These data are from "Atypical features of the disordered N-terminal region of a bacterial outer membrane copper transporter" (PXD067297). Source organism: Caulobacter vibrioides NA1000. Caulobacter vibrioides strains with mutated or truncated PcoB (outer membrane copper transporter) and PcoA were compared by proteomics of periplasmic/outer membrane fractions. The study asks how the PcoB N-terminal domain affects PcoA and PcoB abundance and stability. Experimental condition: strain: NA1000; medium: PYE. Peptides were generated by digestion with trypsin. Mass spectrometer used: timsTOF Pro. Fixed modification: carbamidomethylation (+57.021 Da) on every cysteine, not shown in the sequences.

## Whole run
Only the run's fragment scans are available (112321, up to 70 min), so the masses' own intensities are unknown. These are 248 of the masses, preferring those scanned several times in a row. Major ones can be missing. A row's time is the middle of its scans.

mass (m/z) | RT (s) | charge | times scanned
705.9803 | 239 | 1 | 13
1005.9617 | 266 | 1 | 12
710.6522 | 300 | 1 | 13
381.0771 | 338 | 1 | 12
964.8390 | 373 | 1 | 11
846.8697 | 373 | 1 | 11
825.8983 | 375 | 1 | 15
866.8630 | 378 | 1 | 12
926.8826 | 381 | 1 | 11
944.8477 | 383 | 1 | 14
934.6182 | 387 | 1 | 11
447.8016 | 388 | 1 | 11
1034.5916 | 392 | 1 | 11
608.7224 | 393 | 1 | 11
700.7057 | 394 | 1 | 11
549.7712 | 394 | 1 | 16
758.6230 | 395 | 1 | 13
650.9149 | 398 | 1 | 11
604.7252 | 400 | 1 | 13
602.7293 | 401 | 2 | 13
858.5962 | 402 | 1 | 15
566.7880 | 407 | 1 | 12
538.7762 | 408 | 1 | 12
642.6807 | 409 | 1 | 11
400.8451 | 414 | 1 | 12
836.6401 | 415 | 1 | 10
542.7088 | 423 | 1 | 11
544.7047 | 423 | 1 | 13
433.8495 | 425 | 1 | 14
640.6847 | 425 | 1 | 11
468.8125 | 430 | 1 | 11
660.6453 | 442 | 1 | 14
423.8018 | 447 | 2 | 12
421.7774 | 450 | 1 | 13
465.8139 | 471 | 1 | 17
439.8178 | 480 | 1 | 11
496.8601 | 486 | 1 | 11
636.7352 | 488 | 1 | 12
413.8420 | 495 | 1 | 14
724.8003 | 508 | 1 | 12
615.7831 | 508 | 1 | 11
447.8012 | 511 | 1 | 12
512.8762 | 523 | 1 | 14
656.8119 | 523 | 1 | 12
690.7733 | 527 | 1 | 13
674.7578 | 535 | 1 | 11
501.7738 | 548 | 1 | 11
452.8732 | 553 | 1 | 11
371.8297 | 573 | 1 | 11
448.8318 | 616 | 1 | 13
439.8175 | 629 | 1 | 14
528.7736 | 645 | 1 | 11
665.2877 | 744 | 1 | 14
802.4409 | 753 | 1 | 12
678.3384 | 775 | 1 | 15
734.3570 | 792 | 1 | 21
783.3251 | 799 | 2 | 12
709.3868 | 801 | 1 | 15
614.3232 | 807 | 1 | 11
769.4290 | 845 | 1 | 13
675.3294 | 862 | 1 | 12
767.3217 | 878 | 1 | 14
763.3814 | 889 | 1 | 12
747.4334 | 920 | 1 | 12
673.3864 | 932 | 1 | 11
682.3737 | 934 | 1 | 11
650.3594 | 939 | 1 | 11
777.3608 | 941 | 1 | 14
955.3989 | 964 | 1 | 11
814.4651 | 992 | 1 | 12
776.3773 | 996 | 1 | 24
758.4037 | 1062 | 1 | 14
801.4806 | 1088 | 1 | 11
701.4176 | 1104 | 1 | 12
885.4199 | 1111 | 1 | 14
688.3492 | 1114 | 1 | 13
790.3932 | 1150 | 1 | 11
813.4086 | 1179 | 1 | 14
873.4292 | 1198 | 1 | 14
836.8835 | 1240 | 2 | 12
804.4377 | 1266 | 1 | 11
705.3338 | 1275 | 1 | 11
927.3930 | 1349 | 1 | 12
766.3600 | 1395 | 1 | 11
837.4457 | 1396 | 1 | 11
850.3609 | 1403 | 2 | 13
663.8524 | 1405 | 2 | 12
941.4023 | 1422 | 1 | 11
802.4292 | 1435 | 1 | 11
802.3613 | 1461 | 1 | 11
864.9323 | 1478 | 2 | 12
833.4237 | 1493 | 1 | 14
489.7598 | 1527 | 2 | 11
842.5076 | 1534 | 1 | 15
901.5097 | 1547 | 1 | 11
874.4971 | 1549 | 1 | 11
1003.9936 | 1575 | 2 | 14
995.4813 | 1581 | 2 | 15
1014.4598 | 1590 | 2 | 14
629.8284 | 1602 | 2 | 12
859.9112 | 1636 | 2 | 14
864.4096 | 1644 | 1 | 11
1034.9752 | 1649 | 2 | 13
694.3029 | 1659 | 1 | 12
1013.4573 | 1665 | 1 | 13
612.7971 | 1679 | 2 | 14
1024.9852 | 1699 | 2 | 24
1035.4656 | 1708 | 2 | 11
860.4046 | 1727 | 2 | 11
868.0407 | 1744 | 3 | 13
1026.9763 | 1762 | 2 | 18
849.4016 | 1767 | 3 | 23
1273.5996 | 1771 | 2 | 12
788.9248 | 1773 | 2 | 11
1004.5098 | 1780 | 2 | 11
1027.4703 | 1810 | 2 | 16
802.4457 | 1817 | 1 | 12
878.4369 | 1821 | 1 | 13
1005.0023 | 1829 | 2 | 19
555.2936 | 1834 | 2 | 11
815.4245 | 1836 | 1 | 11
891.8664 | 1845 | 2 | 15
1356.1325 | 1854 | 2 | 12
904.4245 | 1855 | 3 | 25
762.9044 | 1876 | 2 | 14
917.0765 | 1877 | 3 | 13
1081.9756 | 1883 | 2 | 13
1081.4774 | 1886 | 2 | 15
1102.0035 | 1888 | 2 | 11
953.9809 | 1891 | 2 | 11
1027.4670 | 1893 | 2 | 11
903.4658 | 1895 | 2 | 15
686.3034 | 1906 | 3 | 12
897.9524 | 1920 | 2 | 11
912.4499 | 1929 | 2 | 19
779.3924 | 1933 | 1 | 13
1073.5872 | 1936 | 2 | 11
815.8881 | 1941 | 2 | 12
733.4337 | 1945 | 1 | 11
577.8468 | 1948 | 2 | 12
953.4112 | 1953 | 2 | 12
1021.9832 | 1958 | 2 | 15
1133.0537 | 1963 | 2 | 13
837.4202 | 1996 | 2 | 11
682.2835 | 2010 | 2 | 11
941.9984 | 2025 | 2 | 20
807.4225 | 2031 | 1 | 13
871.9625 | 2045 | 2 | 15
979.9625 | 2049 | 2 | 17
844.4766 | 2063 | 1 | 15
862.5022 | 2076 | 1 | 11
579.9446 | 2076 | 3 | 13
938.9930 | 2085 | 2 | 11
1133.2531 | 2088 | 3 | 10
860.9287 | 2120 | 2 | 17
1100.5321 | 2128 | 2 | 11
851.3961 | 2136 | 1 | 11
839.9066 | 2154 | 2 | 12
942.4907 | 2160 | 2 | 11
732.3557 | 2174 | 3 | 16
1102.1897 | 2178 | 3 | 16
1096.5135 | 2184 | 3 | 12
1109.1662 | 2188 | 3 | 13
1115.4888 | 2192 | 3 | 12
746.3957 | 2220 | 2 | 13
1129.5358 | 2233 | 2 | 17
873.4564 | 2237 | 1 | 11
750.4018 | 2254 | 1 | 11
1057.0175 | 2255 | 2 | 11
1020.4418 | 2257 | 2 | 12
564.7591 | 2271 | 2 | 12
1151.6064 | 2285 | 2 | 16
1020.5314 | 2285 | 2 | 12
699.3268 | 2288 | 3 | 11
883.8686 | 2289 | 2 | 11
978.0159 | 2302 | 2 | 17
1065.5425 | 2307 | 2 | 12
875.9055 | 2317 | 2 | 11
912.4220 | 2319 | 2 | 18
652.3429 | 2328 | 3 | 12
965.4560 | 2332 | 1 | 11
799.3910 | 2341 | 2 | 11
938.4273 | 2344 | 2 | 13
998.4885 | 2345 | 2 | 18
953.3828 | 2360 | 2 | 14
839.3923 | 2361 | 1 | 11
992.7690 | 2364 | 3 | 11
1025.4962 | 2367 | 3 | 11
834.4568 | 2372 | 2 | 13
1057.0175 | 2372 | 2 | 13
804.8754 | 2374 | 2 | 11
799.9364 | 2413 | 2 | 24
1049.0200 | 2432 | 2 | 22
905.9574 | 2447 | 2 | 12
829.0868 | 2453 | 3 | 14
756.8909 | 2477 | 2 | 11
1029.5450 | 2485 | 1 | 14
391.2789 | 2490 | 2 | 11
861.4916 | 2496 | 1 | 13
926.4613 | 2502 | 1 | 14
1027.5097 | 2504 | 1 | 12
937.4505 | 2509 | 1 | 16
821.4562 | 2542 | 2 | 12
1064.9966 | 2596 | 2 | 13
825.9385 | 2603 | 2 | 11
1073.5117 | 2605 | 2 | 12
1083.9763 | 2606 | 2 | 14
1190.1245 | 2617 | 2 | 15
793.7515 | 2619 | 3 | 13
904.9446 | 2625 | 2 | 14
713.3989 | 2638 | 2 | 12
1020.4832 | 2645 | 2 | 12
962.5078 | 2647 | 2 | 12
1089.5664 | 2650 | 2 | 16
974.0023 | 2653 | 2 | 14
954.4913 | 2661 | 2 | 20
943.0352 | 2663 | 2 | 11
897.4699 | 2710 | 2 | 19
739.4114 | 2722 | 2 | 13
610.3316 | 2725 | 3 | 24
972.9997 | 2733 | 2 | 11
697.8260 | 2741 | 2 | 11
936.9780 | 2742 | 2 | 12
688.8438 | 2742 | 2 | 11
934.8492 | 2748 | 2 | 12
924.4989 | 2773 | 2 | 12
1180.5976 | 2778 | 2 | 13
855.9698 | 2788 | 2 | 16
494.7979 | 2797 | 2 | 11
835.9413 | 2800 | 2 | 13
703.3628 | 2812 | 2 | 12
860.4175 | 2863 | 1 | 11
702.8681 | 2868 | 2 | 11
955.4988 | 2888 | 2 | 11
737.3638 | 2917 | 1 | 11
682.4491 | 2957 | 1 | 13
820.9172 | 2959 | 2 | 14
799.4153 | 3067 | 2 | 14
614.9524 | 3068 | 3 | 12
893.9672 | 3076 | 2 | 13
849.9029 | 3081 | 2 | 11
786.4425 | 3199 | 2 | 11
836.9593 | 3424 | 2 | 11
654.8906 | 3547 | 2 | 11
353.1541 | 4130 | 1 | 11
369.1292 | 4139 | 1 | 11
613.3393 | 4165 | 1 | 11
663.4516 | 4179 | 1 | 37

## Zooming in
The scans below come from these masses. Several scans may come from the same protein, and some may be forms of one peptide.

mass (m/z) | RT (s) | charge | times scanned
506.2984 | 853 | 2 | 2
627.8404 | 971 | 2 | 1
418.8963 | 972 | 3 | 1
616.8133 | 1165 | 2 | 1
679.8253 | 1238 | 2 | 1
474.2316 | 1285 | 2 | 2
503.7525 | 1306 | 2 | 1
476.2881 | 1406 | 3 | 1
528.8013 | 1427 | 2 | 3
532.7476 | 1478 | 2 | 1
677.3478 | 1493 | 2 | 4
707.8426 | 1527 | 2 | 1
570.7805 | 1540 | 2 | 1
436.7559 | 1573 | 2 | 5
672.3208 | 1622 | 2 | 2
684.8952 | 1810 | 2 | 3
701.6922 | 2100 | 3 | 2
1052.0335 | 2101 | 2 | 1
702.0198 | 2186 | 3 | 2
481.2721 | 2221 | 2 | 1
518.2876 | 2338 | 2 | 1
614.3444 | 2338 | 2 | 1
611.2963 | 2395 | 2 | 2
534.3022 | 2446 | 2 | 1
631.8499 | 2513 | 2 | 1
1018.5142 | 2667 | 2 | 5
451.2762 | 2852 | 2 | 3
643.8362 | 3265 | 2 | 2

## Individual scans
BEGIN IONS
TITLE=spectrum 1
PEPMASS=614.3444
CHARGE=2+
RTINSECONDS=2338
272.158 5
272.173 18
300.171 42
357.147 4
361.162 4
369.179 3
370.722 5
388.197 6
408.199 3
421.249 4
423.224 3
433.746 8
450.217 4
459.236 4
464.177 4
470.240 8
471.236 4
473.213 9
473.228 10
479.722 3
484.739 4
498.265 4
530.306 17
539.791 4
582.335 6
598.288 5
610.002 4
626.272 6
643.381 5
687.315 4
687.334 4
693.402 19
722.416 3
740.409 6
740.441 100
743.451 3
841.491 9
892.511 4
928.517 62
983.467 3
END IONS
Fragment annotation:
m/z 530.306: y5+
m/z 643.381: y6+
m/z 740.441: y7+
m/z 370.722: y7++
m/z 841.491: y8+
m/z 421.249: y8++
m/z 928.517: y9+
m/z 300.171: b2+
m/z 470.240: b4-H2O+
m/z 272.173: a2+
Peptide call: LWSTPILANGR
Posterior probability: 99%
Alternatives: -
Source protein: Beta-barrel assembly machine (BAM) protein BamB (bamB, A0A0H3C8T6)

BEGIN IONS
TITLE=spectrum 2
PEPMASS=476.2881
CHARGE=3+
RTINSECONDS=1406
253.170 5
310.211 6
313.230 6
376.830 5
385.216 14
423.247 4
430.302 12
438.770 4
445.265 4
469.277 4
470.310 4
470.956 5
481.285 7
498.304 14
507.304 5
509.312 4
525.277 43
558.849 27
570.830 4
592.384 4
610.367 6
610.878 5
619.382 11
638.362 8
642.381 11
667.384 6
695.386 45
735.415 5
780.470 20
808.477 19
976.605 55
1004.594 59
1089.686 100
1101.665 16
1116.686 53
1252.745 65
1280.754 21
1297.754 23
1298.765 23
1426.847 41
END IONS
Fragment annotation:
m/z 619.382: y5+
m/z 385.216: b3+
m/z 498.304: b4+
m/z 808.477: b7+
m/z 1004.594: b9+
m/z 1280.754: b11+
m/z 570.830: y10-NH3++
m/z 253.170: b2-NH3+
m/z 481.285: b4-NH3+
m/z 470.310: a4+
m/z 976.605: a9+
m/z 1252.745: a11+
m/z 1426.847: parent+
Peptide call: IRDIPGRPVIYK
Posterior probability: 70%
Alternatives: -
Source protein: Beta-barrel assembly machine (BAM) protein BamB (bamB, A0A0H3C8T6), if the peptide is right

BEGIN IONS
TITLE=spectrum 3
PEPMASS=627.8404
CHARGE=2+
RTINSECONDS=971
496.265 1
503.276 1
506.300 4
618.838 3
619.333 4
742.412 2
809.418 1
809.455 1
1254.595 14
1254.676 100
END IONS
Fragment annotation:
m/z 503.276: y5+
m/z 742.412: y8+
m/z 506.300: y10++
m/z 809.418: b8+
m/z 618.838: parent-H2O++
m/z 619.333: parent-NH3++
m/z 1254.676: parent+
Peptide call: QDLRPAAGPTTK
Posterior probability: 90%
Alternatives: -
Source protein: Beta-barrel assembly machine (BAM) protein BamB (bamB, A0A0H3C8T6)

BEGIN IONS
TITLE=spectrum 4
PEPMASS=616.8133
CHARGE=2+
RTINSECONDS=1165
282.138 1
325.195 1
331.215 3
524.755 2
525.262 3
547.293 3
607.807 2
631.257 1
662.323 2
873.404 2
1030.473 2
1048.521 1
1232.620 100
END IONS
Fragment annotation:
m/z 331.215: y2+
m/z 547.293: y4+
m/z 662.323: y5+
m/z 1048.521: y9+
m/z 524.755: y9++
m/z 873.404: y7-NH3+
m/z 1030.473: y9-H2O+
m/z 607.807: parent-H2O++
m/z 1232.620: parent+
Peptide call: AISALDDTDRR
Posterior probability: 90%
Alternatives: -
Source protein: Leucine-responsive regulatory family protein PutR (putR, A0A0H3C6G2)

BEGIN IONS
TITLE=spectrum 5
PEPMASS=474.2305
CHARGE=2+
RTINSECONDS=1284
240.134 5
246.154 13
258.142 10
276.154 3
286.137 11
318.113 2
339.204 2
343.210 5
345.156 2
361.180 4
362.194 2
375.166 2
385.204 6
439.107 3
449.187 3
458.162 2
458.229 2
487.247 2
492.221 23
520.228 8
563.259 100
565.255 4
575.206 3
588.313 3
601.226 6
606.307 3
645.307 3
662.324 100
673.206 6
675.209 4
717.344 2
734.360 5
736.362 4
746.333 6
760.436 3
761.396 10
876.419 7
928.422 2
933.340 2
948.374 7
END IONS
Fragment annotation:
m/z 246.154: y2+
m/z 361.180: y3+
m/z 492.221: y4+
m/z 563.259: y5+
m/z 662.324: y6+
m/z 761.396: y7+
m/z 876.419: y8+
m/z 286.137: b3+
m/z 385.204: b4+
m/z 645.307: y6-NH3+
m/z 258.142: a3+
Peptide call: ADVVAMDAR
Posterior probability: 99%
Alternatives: -
Source protein: Beta-barrel assembly machine (BAM) protein BamB (bamB, A0A0H3C8T6)

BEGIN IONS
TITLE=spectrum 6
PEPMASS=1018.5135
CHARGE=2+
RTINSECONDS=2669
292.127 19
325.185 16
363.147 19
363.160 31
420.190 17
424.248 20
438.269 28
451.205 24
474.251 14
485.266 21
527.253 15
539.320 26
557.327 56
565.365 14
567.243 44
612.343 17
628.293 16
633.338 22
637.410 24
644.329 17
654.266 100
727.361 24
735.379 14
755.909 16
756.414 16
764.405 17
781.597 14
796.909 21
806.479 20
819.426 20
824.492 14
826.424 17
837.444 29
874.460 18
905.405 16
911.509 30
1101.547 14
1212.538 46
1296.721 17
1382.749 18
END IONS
Fragment annotation:
m/z 363.147: y4+
m/z 567.243: y6+
m/z 654.266: y7+
m/z 1212.538: y13+
m/z 557.327: b6+
m/z 824.492: b9+
m/z 911.509: b10+
m/z 1382.749: b15+
m/z 438.269: b5-H2O+
m/z 539.320: b6-H2O+
m/z 806.479: b9-H2O+
m/z 292.127: internal-SGF
Peptide call: ILAASTPAVSGDTVVSGFASGE
Posterior probability: 90%
Alternatives: -
Source protein: Beta-barrel assembly machine (BAM) protein BamB (bamB, A0A0H3C8T6)

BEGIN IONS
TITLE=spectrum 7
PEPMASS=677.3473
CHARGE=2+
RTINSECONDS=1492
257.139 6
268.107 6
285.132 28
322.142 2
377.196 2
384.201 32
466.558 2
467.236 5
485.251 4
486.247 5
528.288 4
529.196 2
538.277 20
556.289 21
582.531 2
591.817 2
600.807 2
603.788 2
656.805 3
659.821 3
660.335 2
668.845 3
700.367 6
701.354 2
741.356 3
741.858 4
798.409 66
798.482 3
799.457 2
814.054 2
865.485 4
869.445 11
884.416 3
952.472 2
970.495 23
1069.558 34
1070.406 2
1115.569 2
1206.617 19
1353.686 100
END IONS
Fragment annotation:
m/z 701.354: y7+
m/z 798.409: y8+
m/z 869.445: y9+
m/z 970.495: y10+
m/z 1069.558: y11+
m/z 1206.617: y12+
m/z 285.132: b2+
m/z 384.201: b3+
m/z 485.251: b4+
m/z 556.289: b5+
m/z 952.472: y10-H2O+
m/z 467.236: b4-H2O+
m/z 538.277: b5-H2O+
m/z 257.139: a2+
m/z 528.288: a5+
m/z 1353.686: parent+
Peptide call: FHVTAPPVASGDR
Posterior probability: 99%
Alternatives: -
Source protein: Beta-barrel assembly machine (BAM) protein BamB (bamB, A0A0H3C8T6)

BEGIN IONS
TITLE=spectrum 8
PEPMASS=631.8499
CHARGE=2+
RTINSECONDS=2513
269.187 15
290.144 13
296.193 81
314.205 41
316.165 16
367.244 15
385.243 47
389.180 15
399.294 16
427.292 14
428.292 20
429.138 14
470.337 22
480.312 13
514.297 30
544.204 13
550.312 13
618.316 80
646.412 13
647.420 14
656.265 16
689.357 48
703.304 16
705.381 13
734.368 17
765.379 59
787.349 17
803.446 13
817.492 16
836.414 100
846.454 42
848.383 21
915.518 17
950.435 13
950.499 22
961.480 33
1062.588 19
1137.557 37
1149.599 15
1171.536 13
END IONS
Fragment annotation:
m/z 618.316: y5+
m/z 765.379: y6+
m/z 836.414: y7+
m/z 1062.588: y9+
m/z 1149.599: y10+
m/z 314.205: b3+
m/z 427.292: b4+
m/z 296.193: b3-H2O+
m/z 480.312: b5-H2O+
m/z 399.294: a4+
m/z 385.243: internal-SIIA
Peptide call: ISIIAFDQKVE
Posterior probability: 99%
Alternatives: -
Source protein: Beta-barrel assembly machine (BAM) protein BamB (bamB, A0A0H3C8T6)

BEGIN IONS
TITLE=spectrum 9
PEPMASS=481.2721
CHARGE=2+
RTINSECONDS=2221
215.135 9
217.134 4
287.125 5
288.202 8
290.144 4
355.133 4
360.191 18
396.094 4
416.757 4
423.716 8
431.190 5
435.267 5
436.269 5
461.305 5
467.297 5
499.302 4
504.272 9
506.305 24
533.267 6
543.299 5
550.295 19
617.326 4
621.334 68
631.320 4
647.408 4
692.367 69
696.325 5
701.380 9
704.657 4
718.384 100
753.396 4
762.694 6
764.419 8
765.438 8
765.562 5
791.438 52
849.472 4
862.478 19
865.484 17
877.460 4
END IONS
Fragment annotation:
m/z 290.144: y2+
m/z 550.295: y4+
m/z 621.334: y5+
m/z 692.367: y6+
m/z 791.438: y7+
m/z 862.478: y8+
m/z 533.267: y4-NH3+
Peptide call: VAVAAFLDR
Posterior probability: 99%
Alternatives: -
Source protein: 1-deoxy-D-xylulose 5-phosphate reductoisomerase (dxr, B8GWR7)

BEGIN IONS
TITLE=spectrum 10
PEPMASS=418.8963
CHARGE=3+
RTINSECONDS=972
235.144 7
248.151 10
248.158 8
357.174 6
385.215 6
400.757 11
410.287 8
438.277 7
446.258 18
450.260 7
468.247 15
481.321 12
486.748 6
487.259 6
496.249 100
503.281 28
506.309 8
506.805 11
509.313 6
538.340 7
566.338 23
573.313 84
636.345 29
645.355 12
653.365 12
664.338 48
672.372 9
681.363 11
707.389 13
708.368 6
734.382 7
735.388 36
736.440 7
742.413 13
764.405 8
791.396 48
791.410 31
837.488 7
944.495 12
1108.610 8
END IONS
Same neutral mass as scan 3, at another charge and at about the same time. Recurring here: scan 3's y5+, y8+ and y10++.
Fragment annotation:
m/z 248.158: y2+
m/z 446.258: y4+
m/z 503.281: y5+
m/z 645.355: y7+
m/z 742.413: y8+
m/z 506.309: y10++
m/z 357.174: b3+
m/z 681.363: b6+
m/z 1108.610: y11-H2O+
m/z 496.249: b4-NH3+
m/z 664.338: b6-NH3+
m/z 734.382: b7-H2O+
m/z 735.388: b7-NH3+
m/z 791.410: b8-H2O+
m/z 653.365: a6+
m/z 385.215: internal-DLR
m/z 438.277: internal-LRPA
Peptide call: QDLRPAAGPTTK
Posterior probability: 99%
Alternatives: -
Source protein: Beta-barrel assembly machine (BAM) protein BamB (bamB, A0A0H3C8T6)

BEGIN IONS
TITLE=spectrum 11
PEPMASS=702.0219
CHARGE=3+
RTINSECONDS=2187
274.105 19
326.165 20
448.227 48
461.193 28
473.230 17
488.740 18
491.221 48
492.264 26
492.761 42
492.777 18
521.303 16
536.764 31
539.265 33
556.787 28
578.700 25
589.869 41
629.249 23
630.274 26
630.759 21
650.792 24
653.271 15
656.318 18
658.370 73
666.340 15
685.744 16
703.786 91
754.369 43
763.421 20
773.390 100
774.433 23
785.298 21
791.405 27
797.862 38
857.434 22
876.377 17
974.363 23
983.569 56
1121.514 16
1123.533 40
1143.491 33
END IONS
Fragment annotation:
m/z 448.227: y4+
m/z 658.370: y6+
m/z 773.390: y7+
m/z 492.264: y9++
m/z 556.787: y10++
m/z 791.405: b7+
m/z 1121.514: b11+
m/z 666.340: b13++
Peptide call: HEPVTVQGSGQ[+0.9840]PLDPLMAAR
Posterior probability: 65%
Alternatives: -
Source protein: Lipoprotein (CCNA_02597, A0A0H3C9H7), if the peptide is right

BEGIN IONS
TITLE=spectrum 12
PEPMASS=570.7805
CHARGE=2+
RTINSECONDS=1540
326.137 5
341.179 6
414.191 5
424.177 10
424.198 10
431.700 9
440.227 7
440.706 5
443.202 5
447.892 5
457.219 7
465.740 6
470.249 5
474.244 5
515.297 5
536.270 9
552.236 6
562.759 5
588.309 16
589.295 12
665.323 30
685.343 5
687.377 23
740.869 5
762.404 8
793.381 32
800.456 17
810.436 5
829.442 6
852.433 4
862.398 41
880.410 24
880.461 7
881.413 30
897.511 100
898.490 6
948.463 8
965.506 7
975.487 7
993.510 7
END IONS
Fragment annotation:
m/z 665.323: b7+
m/z 793.381: b8+
m/z 880.410: b9+
m/z 993.510: b10+
m/z 862.398: b9-H2O+
m/z 975.487: b10-H2O+
m/z 965.506: a10+
Peptide call: LPGGNPEQSIE
Posterior probability: 65%
Alternatives: -
Source protein: Beta-barrel assembly machine (BAM) protein BamB (bamB, A0A0H3C8T6), if the peptide is right

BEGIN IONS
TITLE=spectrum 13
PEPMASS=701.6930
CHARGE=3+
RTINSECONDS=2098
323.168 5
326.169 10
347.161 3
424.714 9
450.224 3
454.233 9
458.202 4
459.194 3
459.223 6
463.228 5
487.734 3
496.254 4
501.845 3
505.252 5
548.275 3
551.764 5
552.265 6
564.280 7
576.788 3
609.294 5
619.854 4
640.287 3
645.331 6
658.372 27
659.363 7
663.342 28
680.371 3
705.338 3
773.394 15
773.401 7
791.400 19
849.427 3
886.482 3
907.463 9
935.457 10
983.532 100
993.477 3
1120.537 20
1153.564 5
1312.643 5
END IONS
Fragment annotation:
m/z 658.372: y6+
m/z 773.394: y7+
m/z 886.482: y8+
m/z 983.532: y9+
m/z 1312.643: y13+
m/z 463.228: b4+
m/z 564.280: b5+
m/z 663.342: b6+
m/z 791.400: b7+
m/z 424.714: b8++
m/z 935.457: b9+
m/z 1120.537: b11+
m/z 609.294: b12++
m/z 645.331: b6-H2O+
m/z 323.168: b6-H2O++
m/z 459.223: b9-H2O++
m/z 487.734: b10-H2O++
m/z 551.764: b11-H2O++
m/z 552.265: b11-NH3++
m/z 907.463: a9+
m/z 326.169: internal-EPV
Peptide call: HEPVTVQGSGQPLDPLMAAR
Posterior probability: 99%
Alternatives: -
Source protein: Lipoprotein (CCNA_02597, A0A0H3C9H7)

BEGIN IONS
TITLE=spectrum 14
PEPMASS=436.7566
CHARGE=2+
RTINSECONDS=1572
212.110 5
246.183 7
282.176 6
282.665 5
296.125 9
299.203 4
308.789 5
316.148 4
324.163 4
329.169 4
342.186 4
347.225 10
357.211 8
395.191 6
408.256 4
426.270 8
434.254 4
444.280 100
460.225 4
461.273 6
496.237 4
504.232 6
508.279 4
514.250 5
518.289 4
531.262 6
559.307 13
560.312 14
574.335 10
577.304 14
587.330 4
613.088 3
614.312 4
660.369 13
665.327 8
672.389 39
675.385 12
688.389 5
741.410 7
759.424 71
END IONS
Fragment annotation:
m/z 246.183: y2+
m/z 347.225: y3+
m/z 444.280: y4+
m/z 559.307: y5+
m/z 672.389: y6+
m/z 759.424: y7+
m/z 426.270: y4-H2O+
m/z 741.410: y7-H2O+
m/z 508.279: b5-H2O+
m/z 316.148: internal-SID
Peptide call: LSIDPTVK
Posterior probability: 99%
Alternatives: -
Source protein: Organic solvent resistance transport system Ttg2C protein (CCNA_03808, A0A0H3CE51)

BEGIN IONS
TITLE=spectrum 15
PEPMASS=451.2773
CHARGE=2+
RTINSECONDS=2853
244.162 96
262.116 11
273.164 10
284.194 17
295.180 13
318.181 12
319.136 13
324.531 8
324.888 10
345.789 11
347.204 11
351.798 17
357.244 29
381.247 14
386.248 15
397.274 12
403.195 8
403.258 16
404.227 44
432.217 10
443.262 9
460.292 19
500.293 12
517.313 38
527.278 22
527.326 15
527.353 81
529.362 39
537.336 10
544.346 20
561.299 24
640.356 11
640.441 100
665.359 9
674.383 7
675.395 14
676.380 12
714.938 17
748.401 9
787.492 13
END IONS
Fragment annotation:
m/z 244.162: y2+
m/z 357.244: y3+
m/z 527.353: y5+
m/z 640.441: y6+
m/z 787.492: y7+
m/z 262.116: b3+
m/z 432.217: b5+
m/z 404.227: a5+
m/z 284.194: internal-LGL
m/z 381.247: internal-GLIP
m/z 397.274: internal-LGLI
Peptide call: GGFLGLIPK
Posterior probability: 99%
Alternatives: -
Source protein: Beta-barrel assembly machine (BAM) protein BamB (bamB, A0A0H3C8T6)

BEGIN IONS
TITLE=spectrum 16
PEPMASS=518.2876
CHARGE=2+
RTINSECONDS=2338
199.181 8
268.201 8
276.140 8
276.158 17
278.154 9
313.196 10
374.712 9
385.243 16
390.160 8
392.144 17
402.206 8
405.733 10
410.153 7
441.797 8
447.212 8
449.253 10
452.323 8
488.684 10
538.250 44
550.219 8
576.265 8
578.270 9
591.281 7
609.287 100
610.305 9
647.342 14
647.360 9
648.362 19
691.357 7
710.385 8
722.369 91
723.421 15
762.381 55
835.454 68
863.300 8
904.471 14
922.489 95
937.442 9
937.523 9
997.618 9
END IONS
Compared with scan 8, this peptide measures about 227.12 Da lighter. Shifted by that mass: that scan's y6+ to 538.250 (y4+ here), y7+ to 609.287 (y5+ here), y9+ to 835.454 (y7+ here), y10+ to 922.489 (y8+ here).
Fragment annotation:
m/z 276.158: y2+
m/z 538.250: y4+
m/z 609.287: y5+
m/z 722.369: y6+
m/z 835.454: y7+
m/z 922.489: y8+
m/z 591.281: y5-H2O+
m/z 904.471: y8-H2O+
m/z 385.243: internal-SIIA
m/z 392.144: internal-FDQ[+0.9840]
Peptide call: ISIIAFDQ[+0.9840]K
Posterior probability: 99%
Alternatives: -
Source protein: Beta-barrel assembly machine (BAM) protein BamB (bamB, A0A0H3C8T6)

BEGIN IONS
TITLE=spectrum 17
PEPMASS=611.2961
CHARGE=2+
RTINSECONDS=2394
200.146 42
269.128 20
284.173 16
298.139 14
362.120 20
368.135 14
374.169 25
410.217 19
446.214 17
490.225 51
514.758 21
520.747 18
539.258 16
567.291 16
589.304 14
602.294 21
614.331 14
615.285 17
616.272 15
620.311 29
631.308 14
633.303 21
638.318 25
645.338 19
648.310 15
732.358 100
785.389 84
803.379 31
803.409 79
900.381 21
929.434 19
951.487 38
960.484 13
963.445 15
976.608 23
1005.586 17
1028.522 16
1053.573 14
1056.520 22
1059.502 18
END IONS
Fragment annotation:
m/z 633.303: y6+
m/z 732.358: y7+
m/z 803.409: y8+
m/z 490.225: b5+
m/z 589.304: b6+
m/z 1056.520: b11+
m/z 615.285: y6-H2O+
m/z 785.389: y8-H2O+
m/z 1028.522: a11+
m/z 602.294: parent-H2O++
Peptide call: GDVFAVSHSGVF
Posterior probability: 45%
Alternatives: -
Source protein: Beta-barrel assembly machine (BAM) protein BamB (bamB, A0A0H3C8T6), if the peptide is right

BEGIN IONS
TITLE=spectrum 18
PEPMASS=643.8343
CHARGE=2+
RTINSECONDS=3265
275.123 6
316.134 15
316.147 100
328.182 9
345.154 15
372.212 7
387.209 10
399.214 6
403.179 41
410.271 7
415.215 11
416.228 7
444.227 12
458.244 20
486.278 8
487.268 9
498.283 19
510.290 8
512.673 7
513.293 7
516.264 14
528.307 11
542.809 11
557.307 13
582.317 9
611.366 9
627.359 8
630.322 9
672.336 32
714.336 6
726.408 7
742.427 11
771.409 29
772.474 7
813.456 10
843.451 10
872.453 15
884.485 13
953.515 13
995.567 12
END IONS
Fragment annotation:
m/z 316.147: y3+
m/z 403.179: y4+
m/z 516.264: y5+
m/z 843.451: y8+
m/z 345.154: b4+
m/z 444.227: b5+
m/z 557.307: b6+
m/z 672.336: b7+
m/z 771.409: b8+
m/z 884.485: b9+
m/z 953.515: b10-H2O+
m/z 416.228: a5+
m/z 328.182: internal-VLD
m/z 415.215: internal-DVLS
Peptide call: AAMAVLDVLSPAE
Posterior probability: 99%
Alternatives: -
Source protein: Holliday junction branch migration complex subunit RuvA (ruvA, B8H455)

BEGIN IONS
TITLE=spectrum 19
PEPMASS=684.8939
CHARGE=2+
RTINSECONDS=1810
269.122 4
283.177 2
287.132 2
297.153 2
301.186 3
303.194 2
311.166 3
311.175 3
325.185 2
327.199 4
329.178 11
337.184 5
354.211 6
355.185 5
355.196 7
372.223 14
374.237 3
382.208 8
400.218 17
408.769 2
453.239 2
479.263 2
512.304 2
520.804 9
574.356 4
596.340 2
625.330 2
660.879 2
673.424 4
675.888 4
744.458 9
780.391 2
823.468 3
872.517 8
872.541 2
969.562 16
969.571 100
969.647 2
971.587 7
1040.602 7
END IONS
Fragment annotation:
m/z 374.237: y4+
m/z 574.356: y6+
m/z 673.424: y7+
m/z 744.458: y8+
m/z 872.517: y10+
m/z 969.571: y11+
m/z 1040.602: y12+
m/z 520.804: y12++
m/z 329.178: b4+
m/z 400.218: b5+
m/z 625.330: b8+
m/z 512.304: y12-NH3++
m/z 311.175: b4-H2O+
m/z 382.208: b5-H2O+
m/z 479.263: b6-H2O+
m/z 301.186: a4+
m/z 372.223: a5+
m/z 675.888: parent-H2O++
m/z 297.153: internal-APGA
m/z 327.199: internal-VAGV
Peptide call: AGSLAPGAAVTVAGVK
Posterior probability: 90%
Alternatives: -
Source protein: Organic solvent resistance transport system Ttg2C protein (CCNA_03808, A0A0H3CE51)

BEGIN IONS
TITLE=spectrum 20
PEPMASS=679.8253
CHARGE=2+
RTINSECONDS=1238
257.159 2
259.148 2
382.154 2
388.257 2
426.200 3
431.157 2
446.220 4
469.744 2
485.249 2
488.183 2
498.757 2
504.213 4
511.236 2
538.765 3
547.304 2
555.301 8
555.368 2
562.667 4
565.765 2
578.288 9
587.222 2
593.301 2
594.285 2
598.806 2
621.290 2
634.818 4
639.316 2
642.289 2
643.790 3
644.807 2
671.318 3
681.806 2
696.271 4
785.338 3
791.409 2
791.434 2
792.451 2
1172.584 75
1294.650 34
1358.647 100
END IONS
Fragment annotation:
m/z 388.257: y3+
m/z 791.434: y6+
m/z 1172.584: y9+
m/z 431.157: b4+
m/z 696.271: b6+
m/z 257.159: y2-H2O+
m/z 578.288: y9-NH3++
m/z 671.318: parent-NH3++
m/z 1358.647: parent+
m/z 382.154: internal-PM[+15.9949]H
m/z 785.338: internal-PM[+15.9949]HQFQ
Peptide call: ADPM[+15.9949]HQFQIQK
Posterior probability: 98%
Alternatives: -
Source protein: ATP synthase subunit a (atpB, A0A0H3C557)

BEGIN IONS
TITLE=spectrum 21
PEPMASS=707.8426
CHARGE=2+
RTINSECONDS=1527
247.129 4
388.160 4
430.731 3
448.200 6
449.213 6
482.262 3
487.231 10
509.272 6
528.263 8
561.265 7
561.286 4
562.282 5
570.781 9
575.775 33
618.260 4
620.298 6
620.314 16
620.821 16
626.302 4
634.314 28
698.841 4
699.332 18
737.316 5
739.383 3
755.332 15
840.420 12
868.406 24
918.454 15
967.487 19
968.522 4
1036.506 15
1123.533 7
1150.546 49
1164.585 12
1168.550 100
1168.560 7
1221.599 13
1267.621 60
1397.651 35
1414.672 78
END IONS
Fragment annotation:
m/z 247.129: y2+
m/z 448.200: y4+
m/z 1164.585: y10+
m/z 626.302: y11++
m/z 388.160: b3+
m/z 487.231: b4+
m/z 618.260: b5+
m/z 755.332: b6+
m/z 868.406: b7+
m/z 967.487: b8+
m/z 1168.560: b10+
m/z 1267.621: b11+
m/z 634.314: b11++
m/z 737.316: b6-H2O+
m/z 1036.506: b9-H2O+
m/z 1150.546: b10-H2O+
m/z 575.775: b10-H2O++
m/z 840.420: a7+
m/z 698.841: parent-H2O++
m/z 699.332: parent-NH3++
m/z 1414.672: parent+
Peptide call: YSHVMHIVSNVE
Posterior probability: 99%
Alternatives: -
Source protein: Anthranilate synthase component 1 (trpE, A0A0H3C9J6)

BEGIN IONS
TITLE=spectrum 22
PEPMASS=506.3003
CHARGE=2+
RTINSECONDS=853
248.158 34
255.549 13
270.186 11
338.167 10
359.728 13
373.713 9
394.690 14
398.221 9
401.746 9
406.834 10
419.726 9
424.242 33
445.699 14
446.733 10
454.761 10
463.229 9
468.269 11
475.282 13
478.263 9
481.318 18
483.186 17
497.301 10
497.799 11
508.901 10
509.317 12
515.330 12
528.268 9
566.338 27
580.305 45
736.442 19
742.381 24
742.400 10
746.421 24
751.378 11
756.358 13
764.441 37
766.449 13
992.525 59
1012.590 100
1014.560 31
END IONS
Fragment annotation:
m/z 248.158: y2+
m/z 742.400: y8+
m/z 270.186: b2+
m/z 509.317: b5+
m/z 566.338: b6+
m/z 764.441: b8+
m/z 746.421: b8-H2O+
m/z 373.713: b8-H2O++
m/z 424.242: b9-H2O++
m/z 481.318: a5+
m/z 736.442: a8+
m/z 497.301: parent-H2O++
m/z 497.799: parent-H2O++ iso1
Peptide call: LRPAAGPTTK
Posterior probability: 70%
Alternatives: -
Source protein: Beta-barrel assembly machine (BAM) protein BamB (bamB, A0A0H3C8T6), if the peptide is right

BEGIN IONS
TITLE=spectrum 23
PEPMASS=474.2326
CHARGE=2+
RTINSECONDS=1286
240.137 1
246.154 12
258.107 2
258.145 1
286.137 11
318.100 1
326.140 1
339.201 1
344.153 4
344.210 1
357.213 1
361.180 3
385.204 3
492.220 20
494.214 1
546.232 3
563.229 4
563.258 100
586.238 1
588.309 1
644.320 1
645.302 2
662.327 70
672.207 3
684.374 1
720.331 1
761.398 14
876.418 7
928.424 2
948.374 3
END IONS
The same precursor as scan 5 and at about the same time. The peaks in common include scan 5's b4+, y2+, y3+, y4+, y5+, y6+, y7+ and y8+.
Fragment annotation:
m/z 246.154: y2+
m/z 361.180: y3+
m/z 492.220: y4+
m/z 563.258: y5+
m/z 662.327: y6+
m/z 761.398: y7+
m/z 876.418: y8+
m/z 286.137: b3+
m/z 385.204: b4+
m/z 344.153: y3-NH3+
m/z 546.232: y5-NH3+
m/z 644.320: y6-H2O+
m/z 645.302: y6-NH3+
m/z 258.145: a3+
m/z 357.213: a4+
Peptide call: ADVVAMDAR
Posterior probability: 99%
Alternatives: -
Source protein: Beta-barrel assembly machine (BAM) protein BamB (bamB, A0A0H3C8T6)

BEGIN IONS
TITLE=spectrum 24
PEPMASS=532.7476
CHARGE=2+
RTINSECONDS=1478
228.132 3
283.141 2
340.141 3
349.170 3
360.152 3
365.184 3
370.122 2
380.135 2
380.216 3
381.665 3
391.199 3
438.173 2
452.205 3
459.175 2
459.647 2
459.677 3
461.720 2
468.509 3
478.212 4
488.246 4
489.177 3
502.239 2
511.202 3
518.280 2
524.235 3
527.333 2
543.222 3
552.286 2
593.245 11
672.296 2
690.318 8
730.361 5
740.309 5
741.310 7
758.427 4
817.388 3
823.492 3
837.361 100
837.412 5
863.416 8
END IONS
Fragment annotation:
m/z 478.212: y4+
m/z 593.245: y5+
m/z 740.309: y6+
m/z 837.361: y7+
m/z 228.132: b2+
m/z 524.235: parent-NH3++
m/z 360.152: internal-PFD
m/z 391.199: internal-FDK
m/z 488.246: internal-PFDK
Peptide call: LNPFDKSDE
Posterior probability: 95%
Alternatives: -
Source protein: Beta-barrel assembly machine (BAM) protein BamB (bamB, A0A0H3C8T6)

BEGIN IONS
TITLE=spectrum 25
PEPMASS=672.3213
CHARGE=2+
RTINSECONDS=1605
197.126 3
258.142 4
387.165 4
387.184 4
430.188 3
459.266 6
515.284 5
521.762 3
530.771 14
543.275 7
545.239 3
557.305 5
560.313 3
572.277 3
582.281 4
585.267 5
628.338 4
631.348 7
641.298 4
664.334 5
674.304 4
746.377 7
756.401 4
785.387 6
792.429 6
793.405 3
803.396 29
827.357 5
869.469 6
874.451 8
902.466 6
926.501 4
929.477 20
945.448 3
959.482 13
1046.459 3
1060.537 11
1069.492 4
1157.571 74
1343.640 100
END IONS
Fragment annotation:
m/z 792.429: y6+
m/z 929.477: y7+
m/z 1060.537: y8+
m/z 530.771: y8++
m/z 1157.571: y9+
m/z 827.357: b7+
m/z 1069.492: b9+
m/z 258.142: y2-NH3+
Peptide call: ADPMHQFQ[+0.9840]IQK
Posterior probability: 80%
Alternatives: ADPMHQFQIQ[+0.9840]K (prob. 10%); ADPMHQ[+0.9840]FQIQK (prob. 5%)
Source protein: ATP synthase subunit a (atpB, A0A0H3C557)

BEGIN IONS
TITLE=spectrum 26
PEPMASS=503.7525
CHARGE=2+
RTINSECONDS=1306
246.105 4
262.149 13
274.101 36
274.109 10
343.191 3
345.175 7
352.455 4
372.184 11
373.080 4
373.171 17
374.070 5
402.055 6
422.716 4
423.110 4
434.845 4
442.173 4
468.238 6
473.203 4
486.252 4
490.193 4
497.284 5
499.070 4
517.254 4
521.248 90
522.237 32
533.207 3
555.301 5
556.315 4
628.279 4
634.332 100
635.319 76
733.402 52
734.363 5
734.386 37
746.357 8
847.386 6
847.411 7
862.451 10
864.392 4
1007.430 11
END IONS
Fragment annotation:
m/z 262.149: y2+
m/z 521.248: y4+
m/z 634.332: y5+
m/z 733.402: y6+
m/z 862.451: y7+
m/z 274.101: b3+
m/z 373.171: b4+
m/z 486.252: b5+
m/z 422.716: y7-H2O++
m/z 468.238: b5-H2O+
m/z 628.279: b6-H2O+
m/z 246.105: a3+
m/z 345.175: a4+
Peptide call: SGQ[+0.9840]VICVSR
Posterior probability: 98%
Alternatives: -
Source protein: Beta-barrel assembly machine (BAM) protein BamB (bamB, A0A0H3C8T6)

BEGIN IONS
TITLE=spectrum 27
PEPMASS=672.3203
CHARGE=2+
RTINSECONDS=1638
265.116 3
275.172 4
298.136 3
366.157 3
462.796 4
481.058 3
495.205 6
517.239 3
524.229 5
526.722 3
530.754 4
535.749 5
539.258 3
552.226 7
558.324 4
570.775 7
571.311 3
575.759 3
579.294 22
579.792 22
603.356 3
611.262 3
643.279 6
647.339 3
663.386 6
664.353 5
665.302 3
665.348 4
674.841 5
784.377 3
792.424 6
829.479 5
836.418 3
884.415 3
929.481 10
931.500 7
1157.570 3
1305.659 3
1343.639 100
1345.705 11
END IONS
Fragment annotation:
m/z 275.172: y2+
m/z 663.386: y5+
m/z 792.424: y6+
m/z 929.481: y7+
m/z 1157.570: y9+
m/z 579.294: y9++
m/z 552.226: b5+
m/z 570.775: y9-NH3++
m/z 526.722: b9-NH3++
m/z 524.229: a5+
m/z 1343.639: parent+
m/z 366.157: internal-PMH
m/z 495.205: internal-PMHQ[+0.9840]
m/z 579.792: y9++ iso1
Peptide call: ADPMHQ[+0.9840]FQIQK
Posterior probability: 95%
Alternatives: -
Source protein: ATP synthase subunit a (atpB, A0A0H3C557)

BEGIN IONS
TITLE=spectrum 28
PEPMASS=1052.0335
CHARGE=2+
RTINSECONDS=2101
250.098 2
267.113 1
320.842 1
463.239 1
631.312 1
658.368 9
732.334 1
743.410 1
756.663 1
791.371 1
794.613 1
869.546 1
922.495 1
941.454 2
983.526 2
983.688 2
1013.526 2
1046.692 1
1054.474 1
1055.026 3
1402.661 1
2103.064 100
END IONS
Same neutral mass as scan 13, in a different charge state and at about the same time. Shared peaks include scan 13's b4+, y6+ and y9+.
Fragment annotation:
m/z 658.368: y6+
m/z 983.526: y9+
m/z 267.113: b2+
m/z 463.239: b4+
m/z 2103.064: parent+
Peptide call: HEPVTVQGSGQPLDPLMAAR
Posterior probability: 60%
Alternatives: -
Source protein: Lipoprotein (CCNA_02597, A0A0H3C9H7), if the peptide is right

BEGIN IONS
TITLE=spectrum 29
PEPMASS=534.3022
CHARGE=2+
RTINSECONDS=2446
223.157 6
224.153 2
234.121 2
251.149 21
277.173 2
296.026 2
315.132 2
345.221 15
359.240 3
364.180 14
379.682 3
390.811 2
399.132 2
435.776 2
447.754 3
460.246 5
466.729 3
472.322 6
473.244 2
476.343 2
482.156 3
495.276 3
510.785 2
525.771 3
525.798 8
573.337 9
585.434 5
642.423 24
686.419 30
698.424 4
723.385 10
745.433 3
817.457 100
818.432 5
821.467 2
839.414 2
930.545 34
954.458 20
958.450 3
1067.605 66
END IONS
Fragment annotation:
m/z 345.221: y3+
m/z 460.246: y4+
m/z 573.337: y5+
m/z 686.419: y6+
m/z 817.457: y7+
m/z 930.545: y8+
m/z 251.149: b2+
m/z 495.276: b4+
m/z 723.385: b6+
m/z 364.180: b3-H2O+
m/z 223.157: a2+
m/z 525.798: parent-NH3++
m/z 1067.605: parent+
m/z 473.244: internal-MLLD
Peptide call: HLMLLDLGR
Posterior probability: 99%
Alternatives: -
Source protein: Anthranilate synthase component 1 (trpE, A0A0H3C9J6)

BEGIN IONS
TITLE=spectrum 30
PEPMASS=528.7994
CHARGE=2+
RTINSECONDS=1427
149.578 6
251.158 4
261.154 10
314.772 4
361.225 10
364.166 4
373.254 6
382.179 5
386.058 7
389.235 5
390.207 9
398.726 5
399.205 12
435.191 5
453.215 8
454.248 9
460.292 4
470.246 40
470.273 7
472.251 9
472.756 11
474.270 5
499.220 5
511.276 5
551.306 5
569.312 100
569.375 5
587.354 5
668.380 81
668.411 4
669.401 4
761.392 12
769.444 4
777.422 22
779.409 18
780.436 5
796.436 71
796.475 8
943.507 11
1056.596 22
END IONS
Fragment annotation:
m/z 399.205: y3+
m/z 470.246: y4+
m/z 569.312: y5+
m/z 668.380: y6+
m/z 796.436: y7+
m/z 398.726: y7++
m/z 943.507: y8+
m/z 472.251: y8++
m/z 261.154: b2+
m/z 587.354: b5+
m/z 382.179: y3-NH3+
m/z 453.215: y4-NH3+
m/z 551.306: y5-H2O+
m/z 779.409: y7-NH3+
m/z 390.207: y7-NH3++
m/z 470.273: b4-H2O+
m/z 361.225: a3+
m/z 1056.596: parent+
m/z 474.270: internal-FQVV
Peptide call: IFQVVASHR
Posterior probability: 99%
Alternatives: -
Source protein: Anthranilate synthase component 1 (trpE, A0A0H3C9J6)

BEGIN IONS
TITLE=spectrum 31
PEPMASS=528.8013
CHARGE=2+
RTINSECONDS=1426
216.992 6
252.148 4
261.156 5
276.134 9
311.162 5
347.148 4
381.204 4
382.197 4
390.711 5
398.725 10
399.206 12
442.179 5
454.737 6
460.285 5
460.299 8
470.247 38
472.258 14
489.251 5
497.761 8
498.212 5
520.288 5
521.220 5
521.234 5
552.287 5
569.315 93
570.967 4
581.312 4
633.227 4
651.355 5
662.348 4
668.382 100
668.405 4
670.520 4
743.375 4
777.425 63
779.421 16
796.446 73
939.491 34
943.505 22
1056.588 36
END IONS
Same precursor as scan 30 and at about the same time. The peaks in common include scan 30's y3+, y4+, y5+, y6+, y7+, y7++, y8+ and y8++.
Fragment annotation:
m/z 399.206: y3+
m/z 470.247: y4+
m/z 569.315: y5+
m/z 668.382: y6+
m/z 796.446: y7+
m/z 398.725: y7++
m/z 943.505: y8+
m/z 472.258: y8++
m/z 261.156: b2+
m/z 381.204: y3-H2O+
m/z 552.287: y5-NH3+
m/z 651.355: y6-NH3+
m/z 779.421: y7-NH3+
m/z 520.288: parent-NH3++
m/z 1056.588: parent+
m/z 276.134: internal-FQ
Peptide call: IFQVVASHR
Posterior probability: 99%
Alternatives: -
Source protein: Anthranilate synthase component 1 (trpE, A0A0H3C9J6)

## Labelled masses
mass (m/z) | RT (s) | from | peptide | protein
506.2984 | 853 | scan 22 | LRPAAGPTTK (uncertain) | bamB, if the peptide is right
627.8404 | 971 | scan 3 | QDLRPAAGPTTK | bamB
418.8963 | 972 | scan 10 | QDLRPAAGPTTK | bamB
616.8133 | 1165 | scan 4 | AISALDDTDRR | putR
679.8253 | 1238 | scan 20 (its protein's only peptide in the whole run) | ADPM[+15.9949]HQFQIQK | atpB (rests on one peptide)
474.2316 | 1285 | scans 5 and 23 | ADVVAMDAR | bamB
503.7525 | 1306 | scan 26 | SGQ[+0.9840]VICVSR | bamB
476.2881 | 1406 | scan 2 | IRDIPGRPVIYK (uncertain) | bamB, if the peptide is right
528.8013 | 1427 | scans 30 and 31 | IFQVVASHR | trpE
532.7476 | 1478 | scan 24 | LNPFDKSDE | bamB
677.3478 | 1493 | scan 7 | FHVTAPPVASGDR | bamB
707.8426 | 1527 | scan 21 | YSHVMHIVSNVE | trpE
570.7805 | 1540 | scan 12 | LPGGNPEQSIE (uncertain) | bamB, if the peptide is right
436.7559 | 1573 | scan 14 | LSIDPTVK | Organic solvent resistance transport system Ttg2C protein (A0A0H3CE51)
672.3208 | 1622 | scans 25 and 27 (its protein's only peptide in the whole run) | ADPMHQ[+0.9840]FQIQK | atpB (rests on one peptide)
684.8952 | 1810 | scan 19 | AGSLAPGAAVTVAGVK | Organic solvent resistance transport system Ttg2C protein (A0A0H3CE51)
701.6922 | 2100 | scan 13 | HEPVTVQGSGQPLDPLMAAR | Lipoprotein (A0A0H3C9H7)
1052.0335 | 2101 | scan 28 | HEPVTVQGSGQPLDPLMAAR (uncertain) | Lipoprotein (A0A0H3C9H7), if the peptide is right
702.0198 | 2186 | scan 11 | HEPVTVQGSGQ[+0.9840]PLDPLMAAR (uncertain) | Lipoprotein (A0A0H3C9H7), if the peptide is right
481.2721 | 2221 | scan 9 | VAVAAFLDR | dxr
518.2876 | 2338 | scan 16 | ISIIAFDQ[+0.9840]K | bamB
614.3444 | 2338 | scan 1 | LWSTPILANGR | bamB
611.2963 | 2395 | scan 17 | GDVFAVSHSGVF (only a guess) | bamB, if the peptide is right
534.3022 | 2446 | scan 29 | HLMLLDLGR | trpE
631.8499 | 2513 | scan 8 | ISIIAFDQKVE | bamB
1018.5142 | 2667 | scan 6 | ILAASTPAVSGDTVVSGFASGE | bamB
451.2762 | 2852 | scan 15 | GGFLGLIPK | bamB
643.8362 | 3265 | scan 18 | AAMAVLDVLSPAE | ruvA

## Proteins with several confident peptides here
- Scans 1, 3, 5, 6, 7, 8, 10, 15, 16, 23, 24 and 26: 10 peptides of Beta-barrel assembly machine (BAM) protein BamB (bamB, A0A0H3C8T6). These scans cover residues 32-40, 51-61, 118-130, 138-146, 154-174, 265-286, 373-381 and 412-422 of its 476 residues. Scans 2, 12, 17 and 22 may belong here too.
- Scans 14 and 19: 2 peptides of Organic solvent resistance transport system Ttg2C protein (CCNA_03808, A0A0H3CE51). These scans cover residues 49-64 and 84-91 of its 170 residues.
- Scans 21, 29, 30 and 31: 3 peptides of Anthranilate synthase component 1 (trpE, A0A0H3C9J6). These scans cover residues 247-255, 341-349 and 388-399 of its 513 residues.